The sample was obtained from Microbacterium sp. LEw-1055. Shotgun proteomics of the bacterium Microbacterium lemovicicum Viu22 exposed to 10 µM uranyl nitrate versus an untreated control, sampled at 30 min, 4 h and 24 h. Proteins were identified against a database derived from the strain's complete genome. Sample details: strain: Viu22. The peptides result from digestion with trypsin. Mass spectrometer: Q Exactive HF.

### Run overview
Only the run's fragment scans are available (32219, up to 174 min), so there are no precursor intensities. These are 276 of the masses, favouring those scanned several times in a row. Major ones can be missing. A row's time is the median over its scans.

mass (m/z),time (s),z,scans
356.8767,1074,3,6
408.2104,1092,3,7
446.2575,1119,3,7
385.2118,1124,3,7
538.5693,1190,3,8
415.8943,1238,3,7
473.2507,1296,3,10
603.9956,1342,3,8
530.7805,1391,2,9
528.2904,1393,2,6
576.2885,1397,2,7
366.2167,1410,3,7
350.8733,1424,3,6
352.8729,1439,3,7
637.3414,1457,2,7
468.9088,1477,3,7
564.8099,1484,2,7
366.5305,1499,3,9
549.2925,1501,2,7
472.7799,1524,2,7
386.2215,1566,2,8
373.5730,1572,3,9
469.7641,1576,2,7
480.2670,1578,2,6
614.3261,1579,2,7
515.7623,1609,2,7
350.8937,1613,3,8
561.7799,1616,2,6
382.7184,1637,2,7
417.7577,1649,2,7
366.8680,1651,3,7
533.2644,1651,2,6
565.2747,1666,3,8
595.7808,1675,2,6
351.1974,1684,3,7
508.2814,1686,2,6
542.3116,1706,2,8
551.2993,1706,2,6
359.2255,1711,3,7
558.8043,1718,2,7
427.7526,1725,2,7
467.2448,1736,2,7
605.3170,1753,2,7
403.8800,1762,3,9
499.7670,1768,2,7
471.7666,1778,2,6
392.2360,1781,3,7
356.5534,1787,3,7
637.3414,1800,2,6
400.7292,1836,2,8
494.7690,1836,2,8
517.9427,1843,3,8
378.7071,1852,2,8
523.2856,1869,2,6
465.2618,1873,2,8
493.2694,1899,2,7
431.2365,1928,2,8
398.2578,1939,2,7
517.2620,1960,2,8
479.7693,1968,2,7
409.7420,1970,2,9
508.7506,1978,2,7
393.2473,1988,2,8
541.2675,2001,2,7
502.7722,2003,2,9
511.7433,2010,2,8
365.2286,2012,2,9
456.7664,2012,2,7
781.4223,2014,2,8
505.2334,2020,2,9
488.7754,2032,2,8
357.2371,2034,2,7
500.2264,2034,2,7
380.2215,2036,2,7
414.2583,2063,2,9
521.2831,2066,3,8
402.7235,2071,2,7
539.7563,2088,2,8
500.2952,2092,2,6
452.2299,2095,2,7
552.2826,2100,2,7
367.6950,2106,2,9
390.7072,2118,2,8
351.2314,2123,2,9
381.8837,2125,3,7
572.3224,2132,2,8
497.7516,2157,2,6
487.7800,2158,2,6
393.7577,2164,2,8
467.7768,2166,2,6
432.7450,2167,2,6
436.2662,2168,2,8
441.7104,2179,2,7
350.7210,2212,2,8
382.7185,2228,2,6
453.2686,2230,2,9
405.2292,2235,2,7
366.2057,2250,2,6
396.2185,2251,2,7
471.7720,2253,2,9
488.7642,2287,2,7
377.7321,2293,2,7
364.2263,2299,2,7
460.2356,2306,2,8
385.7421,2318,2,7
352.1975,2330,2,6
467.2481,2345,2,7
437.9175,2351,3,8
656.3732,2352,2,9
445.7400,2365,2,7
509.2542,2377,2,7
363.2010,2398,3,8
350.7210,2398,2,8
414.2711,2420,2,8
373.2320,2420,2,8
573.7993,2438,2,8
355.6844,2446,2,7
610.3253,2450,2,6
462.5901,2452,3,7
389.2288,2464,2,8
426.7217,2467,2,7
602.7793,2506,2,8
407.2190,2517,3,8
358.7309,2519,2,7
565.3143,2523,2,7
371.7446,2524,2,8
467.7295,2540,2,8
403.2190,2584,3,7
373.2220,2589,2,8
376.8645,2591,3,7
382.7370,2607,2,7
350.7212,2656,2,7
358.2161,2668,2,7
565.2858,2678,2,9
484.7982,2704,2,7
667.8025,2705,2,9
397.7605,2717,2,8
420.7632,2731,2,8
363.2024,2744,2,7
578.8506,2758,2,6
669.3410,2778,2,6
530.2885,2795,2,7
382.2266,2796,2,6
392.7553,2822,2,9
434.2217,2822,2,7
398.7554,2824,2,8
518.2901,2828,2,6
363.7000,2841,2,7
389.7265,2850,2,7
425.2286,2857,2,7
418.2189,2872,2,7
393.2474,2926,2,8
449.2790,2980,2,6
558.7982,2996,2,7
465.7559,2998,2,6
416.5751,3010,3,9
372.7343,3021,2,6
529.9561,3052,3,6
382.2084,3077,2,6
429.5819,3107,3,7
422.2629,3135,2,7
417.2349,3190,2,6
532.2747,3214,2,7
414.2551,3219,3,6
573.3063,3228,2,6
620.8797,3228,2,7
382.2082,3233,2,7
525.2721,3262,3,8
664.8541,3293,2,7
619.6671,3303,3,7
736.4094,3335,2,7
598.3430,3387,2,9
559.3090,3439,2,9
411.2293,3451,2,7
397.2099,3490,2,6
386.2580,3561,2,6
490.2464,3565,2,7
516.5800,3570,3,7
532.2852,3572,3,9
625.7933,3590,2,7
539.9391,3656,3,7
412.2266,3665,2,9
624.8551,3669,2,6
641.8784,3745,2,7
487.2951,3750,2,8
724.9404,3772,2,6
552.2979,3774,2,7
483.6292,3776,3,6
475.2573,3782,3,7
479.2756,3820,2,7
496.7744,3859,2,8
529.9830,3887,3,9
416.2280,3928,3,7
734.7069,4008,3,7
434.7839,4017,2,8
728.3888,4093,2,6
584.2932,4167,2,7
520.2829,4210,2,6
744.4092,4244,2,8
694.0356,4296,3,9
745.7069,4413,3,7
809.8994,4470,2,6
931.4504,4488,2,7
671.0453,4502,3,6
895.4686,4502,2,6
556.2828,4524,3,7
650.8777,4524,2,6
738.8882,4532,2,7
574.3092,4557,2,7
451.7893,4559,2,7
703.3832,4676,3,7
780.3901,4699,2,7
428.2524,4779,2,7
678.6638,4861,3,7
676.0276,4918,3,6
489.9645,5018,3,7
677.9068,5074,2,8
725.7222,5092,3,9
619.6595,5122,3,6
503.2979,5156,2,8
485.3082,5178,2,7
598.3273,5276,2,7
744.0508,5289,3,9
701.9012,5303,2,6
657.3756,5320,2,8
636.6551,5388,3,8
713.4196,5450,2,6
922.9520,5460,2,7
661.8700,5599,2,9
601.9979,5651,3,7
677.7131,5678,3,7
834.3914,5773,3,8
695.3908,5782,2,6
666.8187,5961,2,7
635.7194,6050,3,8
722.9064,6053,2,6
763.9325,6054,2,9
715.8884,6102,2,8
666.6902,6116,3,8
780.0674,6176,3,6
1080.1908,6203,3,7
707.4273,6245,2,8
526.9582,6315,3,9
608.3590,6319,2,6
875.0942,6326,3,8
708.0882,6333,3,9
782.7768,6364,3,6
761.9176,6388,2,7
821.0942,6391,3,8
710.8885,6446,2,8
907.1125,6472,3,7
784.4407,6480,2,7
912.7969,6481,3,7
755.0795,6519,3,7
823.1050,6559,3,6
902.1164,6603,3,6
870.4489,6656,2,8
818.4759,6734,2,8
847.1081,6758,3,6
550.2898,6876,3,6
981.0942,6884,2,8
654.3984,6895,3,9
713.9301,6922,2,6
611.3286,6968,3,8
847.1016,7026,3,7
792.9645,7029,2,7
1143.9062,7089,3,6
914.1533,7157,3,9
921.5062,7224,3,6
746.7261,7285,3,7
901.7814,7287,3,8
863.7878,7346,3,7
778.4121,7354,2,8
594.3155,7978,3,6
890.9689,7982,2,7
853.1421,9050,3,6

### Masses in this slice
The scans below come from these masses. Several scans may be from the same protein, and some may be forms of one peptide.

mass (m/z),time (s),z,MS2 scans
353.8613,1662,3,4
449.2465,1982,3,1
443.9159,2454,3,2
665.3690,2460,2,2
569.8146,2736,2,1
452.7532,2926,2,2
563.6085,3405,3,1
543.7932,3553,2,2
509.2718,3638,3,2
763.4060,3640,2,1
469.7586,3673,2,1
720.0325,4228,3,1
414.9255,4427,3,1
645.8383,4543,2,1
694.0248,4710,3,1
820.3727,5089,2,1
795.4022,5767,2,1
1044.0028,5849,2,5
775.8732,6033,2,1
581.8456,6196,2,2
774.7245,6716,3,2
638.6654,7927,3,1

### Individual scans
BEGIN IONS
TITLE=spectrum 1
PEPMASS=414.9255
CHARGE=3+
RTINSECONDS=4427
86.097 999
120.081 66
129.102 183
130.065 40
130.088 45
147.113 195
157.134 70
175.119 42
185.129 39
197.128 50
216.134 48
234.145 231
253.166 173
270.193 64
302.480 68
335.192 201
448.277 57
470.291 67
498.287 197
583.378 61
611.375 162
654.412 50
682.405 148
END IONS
Peak assignments:
86.10: immonium L/I
129.10: y_1-H2O
130.09: y_1-NH3
147.11: y_1
157.13: int. LA-CO
175.12: b_3-H2O²⁺
185.13: int. LA
216.13: y_2-H2O
234.15: y_2
253.17: b_2-NH3
270.19: b_2
335.19: y_3
448.28: y_4
470.29: a_4
498.29: b_4
583.38: a_5
611.38: b_5
654.41: a_6
682.41: b_6
Likeliest peptide: LRPMLALLTSK (0.99)

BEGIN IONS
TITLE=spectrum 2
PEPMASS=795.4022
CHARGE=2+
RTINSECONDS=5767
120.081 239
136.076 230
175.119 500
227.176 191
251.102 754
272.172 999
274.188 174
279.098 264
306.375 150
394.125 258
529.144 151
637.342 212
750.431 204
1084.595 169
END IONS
Peak assignments:
120.08: immonium F
136.08: immonium Y
175.12: y_1
251.10: a_2
272.17: y_2
279.10: b_2
394.13: b_3
637.34: y_5
750.43: y_6
Likeliest peptide: DYDLSFVLHVEPR (0.99)
Source protein: ABC transporter substrate-binding protein (F6W70_06190, A0AAD3ZZX5, Microbacterium maritypicum)

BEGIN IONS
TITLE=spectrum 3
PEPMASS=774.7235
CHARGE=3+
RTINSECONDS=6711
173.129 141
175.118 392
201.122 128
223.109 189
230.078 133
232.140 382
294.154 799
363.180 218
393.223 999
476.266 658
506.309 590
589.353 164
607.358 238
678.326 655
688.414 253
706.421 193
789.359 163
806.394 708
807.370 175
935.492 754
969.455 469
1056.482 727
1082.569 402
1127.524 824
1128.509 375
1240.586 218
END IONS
Peak assignments:
173.13: int. TV-CO
175.12: y_1
201.12: int. TV
230.08: int. ND
232.14: y_2
294.15: b_3
363.18: y_3
393.22: b_4
476.27: y_4
506.31: b_5
589.35: b_6-H2O
607.36: b_6
678.33: y_6
688.41: b_7-H2O
706.42: b_7
789.36: y_7-NH3
806.39: y_7
935.49: b_9
969.46: y_8
1056.48: y_9
1082.57: b_10
1127.52: y_10
1240.59: y_11
Likeliest peptide: GVHVITVNDFLASYQSDLMGR (0.99)

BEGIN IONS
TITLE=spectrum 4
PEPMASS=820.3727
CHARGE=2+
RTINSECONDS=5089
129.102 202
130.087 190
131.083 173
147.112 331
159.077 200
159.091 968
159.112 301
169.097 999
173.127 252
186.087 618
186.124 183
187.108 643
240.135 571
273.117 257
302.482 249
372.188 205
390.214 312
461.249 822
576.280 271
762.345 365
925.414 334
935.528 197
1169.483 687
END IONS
Peak assignments:
129.10: y_1-H2O
130.09: y_1-NH3
131.08: int. SA-CO
147.11: y_1
159.08: int. SA
159.09: immonium W
159.11: a_2
169.10: b_2-H2O
186.09: int. AN
187.11: b_2
240.14: b_3-H2O
273.12: int. SAN
372.19: b_4
390.21: y_3
461.25: y_4
576.28: y_5
762.35: y_6
925.41: y_7
1169.48: y_9
Likeliest peptide: VSANVDEYWDAGWK (0.99)

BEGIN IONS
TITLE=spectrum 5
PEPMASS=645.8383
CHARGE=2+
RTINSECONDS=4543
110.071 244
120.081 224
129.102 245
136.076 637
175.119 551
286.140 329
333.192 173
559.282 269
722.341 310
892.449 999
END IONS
Peak assignments:
136.08: immonium Y
175.12: y_1
286.14: b_3
333.19: y_3
559.28: y_5
722.34: y_6
892.45: y_8
Likeliest peptide: GDLLGIYPEGTR (0.99)
Source protein: 1-acyl-sn-glycerol-3-phosphate acyltransferase (NMQ05_07100, A0ACD4BAP8, Microbacterium maritypicum)

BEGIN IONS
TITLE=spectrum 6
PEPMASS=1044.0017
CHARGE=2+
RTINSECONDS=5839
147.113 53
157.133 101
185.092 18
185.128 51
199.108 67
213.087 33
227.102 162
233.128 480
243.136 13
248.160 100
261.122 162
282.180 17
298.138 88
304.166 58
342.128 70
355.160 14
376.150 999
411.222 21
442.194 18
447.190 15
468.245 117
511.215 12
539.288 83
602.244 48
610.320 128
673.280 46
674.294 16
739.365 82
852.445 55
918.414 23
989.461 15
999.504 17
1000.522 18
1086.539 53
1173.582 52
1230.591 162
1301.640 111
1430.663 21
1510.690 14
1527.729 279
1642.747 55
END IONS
Peak assignments:
147.11: y_1
157.13: a_2
185.13: b_2
248.16: y_2
282.18: b_3
298.14: int. PEA
342.13: int. DPE
355.16: int. PEAG
376.15: int. PYD
411.22: y_3
442.19: int. PEAGS
468.25: y_4
539.29: y_5
602.24: int. PYDPE
610.32: y_6
673.28: int. PYDPEA
739.37: y_7
852.45: y_8
999.50: y_9
1086.54: y_10
1173.58: y_11
1230.59: y_12
1301.64: y_13
1430.66: y_14
1510.69: y_15-NH3
1527.73: y_15
1642.75: y_16
Likeliest peptide: ALPYDPEAGSSFLEAAGYTK (0.99)

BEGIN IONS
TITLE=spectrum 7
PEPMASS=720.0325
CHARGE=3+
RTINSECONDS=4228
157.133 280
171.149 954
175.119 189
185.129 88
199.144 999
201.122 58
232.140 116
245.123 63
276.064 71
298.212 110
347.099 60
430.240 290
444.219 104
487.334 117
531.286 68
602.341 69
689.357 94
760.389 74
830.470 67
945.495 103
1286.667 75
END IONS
Peak assignments:
171.15: a_2
199.14: b_2
201.12: y_2-NH3
276.06: int. C(+57.02)D
298.21: b_3
347.10: int. AC(+57.02)D
487.33: y_4
830.47: y_7
945.50: y_8
1286.67: y_12
Likeliest peptide: VVVVAC(+57.02)DEAGNVDLDDLRAK (0.90)

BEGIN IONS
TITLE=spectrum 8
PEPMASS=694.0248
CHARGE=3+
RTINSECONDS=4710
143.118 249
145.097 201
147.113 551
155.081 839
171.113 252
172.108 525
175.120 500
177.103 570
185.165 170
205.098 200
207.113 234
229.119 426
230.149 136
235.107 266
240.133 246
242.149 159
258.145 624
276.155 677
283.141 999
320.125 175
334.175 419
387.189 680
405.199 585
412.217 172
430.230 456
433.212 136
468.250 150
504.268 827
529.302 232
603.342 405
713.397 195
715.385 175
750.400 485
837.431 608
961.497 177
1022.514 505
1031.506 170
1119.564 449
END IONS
Peak assignments:
143.12: int. LG-CO
145.10: a_2
147.11: y_1
155.08: b_2-H2O
171.11: int. LG
177.10: int. GF-CO
205.10: int. GF
207.11: int. SF-CO
229.12: int. EV
230.15: int. TK
235.11: int. SF
258.15: y_2-H2O
276.16: y_2
283.14: int. PGQ
320.13: int. GFD
334.18: int. SFV
387.19: y_3-H2O
405.20: y_3
412.22: b_4-H2O
430.23: b_4
504.27: y_4
529.30: b_5
603.34: y_5
750.40: y_6
837.43: y_7
961.50: b_9
1022.51: y_9
1119.56: y_10
Likeliest peptide: ATKEVLGFDPGQSFVVEEK (0.99)

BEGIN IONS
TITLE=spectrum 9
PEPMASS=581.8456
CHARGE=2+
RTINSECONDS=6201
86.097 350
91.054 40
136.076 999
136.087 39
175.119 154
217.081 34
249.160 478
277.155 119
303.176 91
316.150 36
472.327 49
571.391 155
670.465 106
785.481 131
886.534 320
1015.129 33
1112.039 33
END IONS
Peak assignments:
86.10: immonium L/I
136.08: immonium Y
175.12: y_1
217.08: int. TD
249.16: a_2
277.16: b_2
316.15: int. TDV
472.33: y_4
571.39: y_5
670.47: y_6
785.48: y_7
886.53: y_8
Likeliest peptide: YLTDVVALLR (0.99)

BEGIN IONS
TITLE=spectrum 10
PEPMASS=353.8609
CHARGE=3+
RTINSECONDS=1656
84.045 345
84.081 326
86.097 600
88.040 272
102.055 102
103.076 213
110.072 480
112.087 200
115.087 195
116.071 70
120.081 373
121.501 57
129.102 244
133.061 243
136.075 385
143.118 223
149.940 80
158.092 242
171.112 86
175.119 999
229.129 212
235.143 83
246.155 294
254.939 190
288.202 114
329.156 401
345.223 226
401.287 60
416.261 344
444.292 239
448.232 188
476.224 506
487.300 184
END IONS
Peak assignments:
88.04: immonium D
112.09: immonium R-NH3
120.08: immonium F
143.12: int. AV-CO
158.09: y_1-NH3
171.11: int. AV
175.12: y_1
229.13: y_2-NH3
246.16: y_2
329.16: b_3
345.22: y_3
416.26: y_4
448.23: a_4
476.22: b_4
487.30: y_5
Likeliest peptide: GRDFPAAVAR (0.99)
Source protein: Pyruvate carboxylase (MLI01_11040, A0A4Y4B617, Microbacterium maritypicum)

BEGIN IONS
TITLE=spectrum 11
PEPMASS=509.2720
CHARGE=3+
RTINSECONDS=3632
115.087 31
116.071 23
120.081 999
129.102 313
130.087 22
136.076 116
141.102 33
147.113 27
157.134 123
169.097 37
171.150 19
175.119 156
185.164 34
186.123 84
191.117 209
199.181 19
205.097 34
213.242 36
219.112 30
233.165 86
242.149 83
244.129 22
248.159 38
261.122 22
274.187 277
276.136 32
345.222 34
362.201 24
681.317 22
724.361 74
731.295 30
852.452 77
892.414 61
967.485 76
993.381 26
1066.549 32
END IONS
Peak assignments:
120.08: immonium F
136.08: immonium Y
175.12: y_1
191.12: a_2
205.10: int. FG
219.11: b_2
242.15: int. GAI
244.13: int. DK
276.14: b_3
345.22: y_3
724.36: y_6
852.45: y_7
967.49: y_8
1066.55: y_9
Likeliest peptide: AFGAIVDKSYEGIR (0.99)

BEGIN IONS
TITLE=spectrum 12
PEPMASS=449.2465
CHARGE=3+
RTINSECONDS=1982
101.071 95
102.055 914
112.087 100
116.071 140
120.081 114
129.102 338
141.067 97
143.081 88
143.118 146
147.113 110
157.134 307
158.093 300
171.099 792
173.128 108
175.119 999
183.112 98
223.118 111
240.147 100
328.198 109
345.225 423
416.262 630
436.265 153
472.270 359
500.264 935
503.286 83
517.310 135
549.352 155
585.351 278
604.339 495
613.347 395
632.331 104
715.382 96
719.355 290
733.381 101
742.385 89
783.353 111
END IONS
Peak assignments:
102.06: immonium E
112.09: immonium R-NH3
158.09: y_1-NH3
175.12: y_1
240.15: b_2-CH4SO
328.20: y_3-NH3
345.23: y_3
416.26: y_4
436.27: b_4-CH4SO
472.27: a_4
500.26: b_4
517.31: y_5
549.35: b_5-CH4SO
585.35: a_5
604.34: y_6
613.35: b_5
733.38: y_7
742.39: b_6
Likeliest peptide: M(+15.99)RPVIESTAGIR (0.99)

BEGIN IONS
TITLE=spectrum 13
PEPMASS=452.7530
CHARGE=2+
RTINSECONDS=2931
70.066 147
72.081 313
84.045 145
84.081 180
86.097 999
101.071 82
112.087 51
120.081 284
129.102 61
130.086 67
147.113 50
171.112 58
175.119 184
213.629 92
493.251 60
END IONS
Peak assignments:
84.05: immonium Q-NH3
86.10: immonium L/I
101.07: immonium Q
112.09: immonium R-NH3
120.08: immonium F
171.11: b_2
175.12: y_1
493.25: y_4
Likeliest peptide: IGQLFGNR (0.90)
Source protein: Chromosomal replication initiator protein DnaA (dnaA, A0A2T7WTG4, Microbacterium testaceum)

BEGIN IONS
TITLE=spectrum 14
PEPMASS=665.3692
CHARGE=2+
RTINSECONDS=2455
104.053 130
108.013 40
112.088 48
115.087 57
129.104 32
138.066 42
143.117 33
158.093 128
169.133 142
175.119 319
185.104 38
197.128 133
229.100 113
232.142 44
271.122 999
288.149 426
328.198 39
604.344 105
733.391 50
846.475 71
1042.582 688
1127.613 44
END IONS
Compared with scan 12, the neutral mass is about 15.99 Da lighter. Shared peaks include that scan's y_1, y_6 and y_7.
Peak assignments:
104.05: immonium M
112.09: immonium R-NH3
158.09: y_1-NH3
169.13: int. PV-CO
175.12: y_1
197.13: int. PV
271.12: b_2-NH3
288.15: b_2
328.20: y_3-NH3
604.34: y_6
733.39: y_7
846.48: y_8
1042.58: y_10
Likeliest peptide: MRPVIESTAGIR (0.85)

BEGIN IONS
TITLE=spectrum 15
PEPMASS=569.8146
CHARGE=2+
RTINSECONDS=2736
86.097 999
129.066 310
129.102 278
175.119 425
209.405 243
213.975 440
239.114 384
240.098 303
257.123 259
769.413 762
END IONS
Peak assignments:
86.10: immonium L/I
175.12: y_1
239.11: b_2-H2O
240.10: b_2-NH3
257.12: b_2
769.41: y_7
Likeliest peptide: QQLPGITPER (0.90)

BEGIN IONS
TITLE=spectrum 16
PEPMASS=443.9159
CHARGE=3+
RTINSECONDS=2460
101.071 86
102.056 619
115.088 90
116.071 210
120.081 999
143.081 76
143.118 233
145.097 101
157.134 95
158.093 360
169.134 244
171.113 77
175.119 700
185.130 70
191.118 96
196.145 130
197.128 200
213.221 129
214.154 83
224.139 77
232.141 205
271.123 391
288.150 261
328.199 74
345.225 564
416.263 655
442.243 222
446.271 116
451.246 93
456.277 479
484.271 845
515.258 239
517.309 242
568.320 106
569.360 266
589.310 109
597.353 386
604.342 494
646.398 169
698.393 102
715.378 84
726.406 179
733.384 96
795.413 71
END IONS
The same neutral mass as scan 14, in a different charge state and at about the same time. The peaks in common include scan 14's b_2, y_1, y_6 and y_7.
Peak assignments:
102.06: immonium E
143.12: int. GI-CO
158.09: y_1-NH3
169.13: int. PV-CO
171.11: int. GI
175.12: y_1
197.13: int. PV
271.12: b_2-NH3
288.15: b_2
328.20: y_3-NH3
345.23: y_3
416.26: y_4
456.28: a_4
484.27: b_4
517.31: y_5
569.36: a_5
597.35: b_5
604.34: y_6
715.38: y_7-H2O
733.38: y_7
795.41: b_7-H2O
Likeliest peptide: MRPVIESTAGIR (0.99)

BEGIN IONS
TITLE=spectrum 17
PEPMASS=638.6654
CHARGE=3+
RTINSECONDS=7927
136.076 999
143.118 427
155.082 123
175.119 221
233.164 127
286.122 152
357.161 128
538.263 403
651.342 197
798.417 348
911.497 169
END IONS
Peak assignments:
136.08: immonium Y
143.12: a_2
155.08: int. PG
175.12: y_1
286.12: int. PGM
357.16: int. APGM
538.26: y_4
651.34: y_5
798.42: y_6
911.50: y_7
Likeliest peptide: GIYEAPGMALLFIAYER (0.90)

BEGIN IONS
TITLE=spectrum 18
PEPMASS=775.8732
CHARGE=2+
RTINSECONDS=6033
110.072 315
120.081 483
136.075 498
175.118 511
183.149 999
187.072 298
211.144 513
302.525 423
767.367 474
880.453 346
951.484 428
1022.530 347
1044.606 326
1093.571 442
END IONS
Peak assignments:
120.08: immonium F
175.12: y_1
187.07: int. DA
767.37: y_7
880.45: y_8
951.48: y_9
1022.53: y_10
1093.57: y_11
Likeliest peptide: DGVDAAAALFAESTGR (0.90)

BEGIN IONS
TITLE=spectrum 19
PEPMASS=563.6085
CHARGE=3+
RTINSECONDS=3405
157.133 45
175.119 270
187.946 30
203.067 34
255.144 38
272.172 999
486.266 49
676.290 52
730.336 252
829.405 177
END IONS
Peak assignments:
175.12: y_1
203.07: int. SD
255.14: y_2-NH3
272.17: y_2
486.27: int. TRLD
676.29: y_6
730.34: b_6
829.41: b_7
Likeliest peptide: DETRLDVLASDSDPR (0.90)

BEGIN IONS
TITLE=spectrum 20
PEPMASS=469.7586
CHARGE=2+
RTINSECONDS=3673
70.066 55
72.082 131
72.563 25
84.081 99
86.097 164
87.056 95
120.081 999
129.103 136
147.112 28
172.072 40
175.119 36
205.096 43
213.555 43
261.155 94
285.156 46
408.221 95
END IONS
Peak assignments:
72.08: immonium V
84.08: immonium K-NH3
86.10: immonium L/I
87.06: immonium N
120.08: immonium F
129.10: y_1-H2O
147.11: y_1
172.07: int. GN
205.10: b_2
261.16: y_2
285.16: int. GNL
408.22: y_3
Likeliest peptide: FGNLVFNK (0.99)

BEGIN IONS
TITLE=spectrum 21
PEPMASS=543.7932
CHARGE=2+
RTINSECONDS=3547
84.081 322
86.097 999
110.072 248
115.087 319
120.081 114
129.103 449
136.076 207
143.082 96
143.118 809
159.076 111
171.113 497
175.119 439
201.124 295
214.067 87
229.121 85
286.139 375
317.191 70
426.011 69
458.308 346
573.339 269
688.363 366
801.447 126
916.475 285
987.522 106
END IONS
Peak assignments:
86.10: immonium L/I
143.12: a_2
171.11: b_2
175.12: y_1
286.14: b_3
458.31: y_4
573.34: y_5
688.36: y_6
801.45: y_7
916.48: y_8
Likeliest peptide: VADIDDALVR (0.99)

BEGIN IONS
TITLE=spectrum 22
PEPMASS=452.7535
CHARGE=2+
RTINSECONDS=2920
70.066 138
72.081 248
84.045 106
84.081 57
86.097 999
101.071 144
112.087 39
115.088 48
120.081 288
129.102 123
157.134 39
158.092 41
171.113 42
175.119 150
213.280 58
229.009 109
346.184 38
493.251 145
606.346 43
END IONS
Same precursor as scan 13 and at about the same time. The peaks in common include scan 13's b_2, y_1 and y_4.
Peak assignments:
84.05: immonium Q-NH3
86.10: immonium L/I
101.07: immonium Q
112.09: immonium R-NH3
120.08: immonium F
158.09: y_1-NH3
171.11: b_2
175.12: y_1
346.18: y_3
493.25: y_4
Likeliest peptide: IGQLFGNR (0.99)
Source protein: Chromosomal replication initiator protein DnaA (dnaA, A0A2T7WTG4, Microbacterium testaceum)

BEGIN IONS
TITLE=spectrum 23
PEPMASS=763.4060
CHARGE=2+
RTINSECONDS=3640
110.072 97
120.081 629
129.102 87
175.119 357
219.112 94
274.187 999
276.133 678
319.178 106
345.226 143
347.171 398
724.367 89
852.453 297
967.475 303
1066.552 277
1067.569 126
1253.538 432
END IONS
Same neutral mass as scan 11, at another charge and at about the same time. Shared peaks include scan 11's b_2, b_3, y_1, y_3, y_6, y_7, y_8 and y_9.
Peak assignments:
120.08: immonium F
175.12: y_1
219.11: b_2
276.13: b_3
319.18: a_4
345.23: y_3
347.17: b_4
724.37: y_6
852.45: y_7
967.48: y_8
1066.55: y_9
Likeliest peptide: AFGAIVDKSYEGIR (0.99)

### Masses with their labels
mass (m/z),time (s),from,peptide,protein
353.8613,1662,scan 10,GRDFPAAVAR,Pyruvate carboxylase (A0A4Y4B617)
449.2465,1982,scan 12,M(+15.99)RPVIESTAGIR,-
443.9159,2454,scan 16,MRPVIESTAGIR,-
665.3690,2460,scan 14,MRPVIESTAGIR,-
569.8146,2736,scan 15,QQLPGITPER,-
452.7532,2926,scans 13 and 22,IGQLFGNR,dnaA
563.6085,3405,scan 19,DETRLDVLASDSDPR,-
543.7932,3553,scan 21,VADIDDALVR,-
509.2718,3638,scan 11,AFGAIVDKSYEGIR,-
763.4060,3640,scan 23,AFGAIVDKSYEGIR,-
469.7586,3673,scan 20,FGNLVFNK,-
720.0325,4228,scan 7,VVVVAC(+57.02)DEAGNVDLDDLRAK,-
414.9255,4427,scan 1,LRPMLALLTSK,-
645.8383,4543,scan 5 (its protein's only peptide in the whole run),GDLLGIYPEGTR,1-acyl-sn-glycerol-3-phosphate acyltransferase (A0ACD4BAP8) (rests on one peptide)
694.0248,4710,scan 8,ATKEVLGFDPGQSFVVEEK,-
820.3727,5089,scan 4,VSANVDEYWDAGWK,-
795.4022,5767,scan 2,DYDLSFVLHVEPR,ABC transporter substrate-binding protein (A0AAD3ZZX5)
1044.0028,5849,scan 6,ALPYDPEAGSSFLEAAGYTK,-
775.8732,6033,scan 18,DGVDAAAALFAESTGR,-
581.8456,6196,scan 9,YLTDVVALLR,-
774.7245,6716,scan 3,GVHVITVNDFLASYQSDLMGR,-
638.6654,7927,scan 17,GIYEAPGMALLFIAYER,-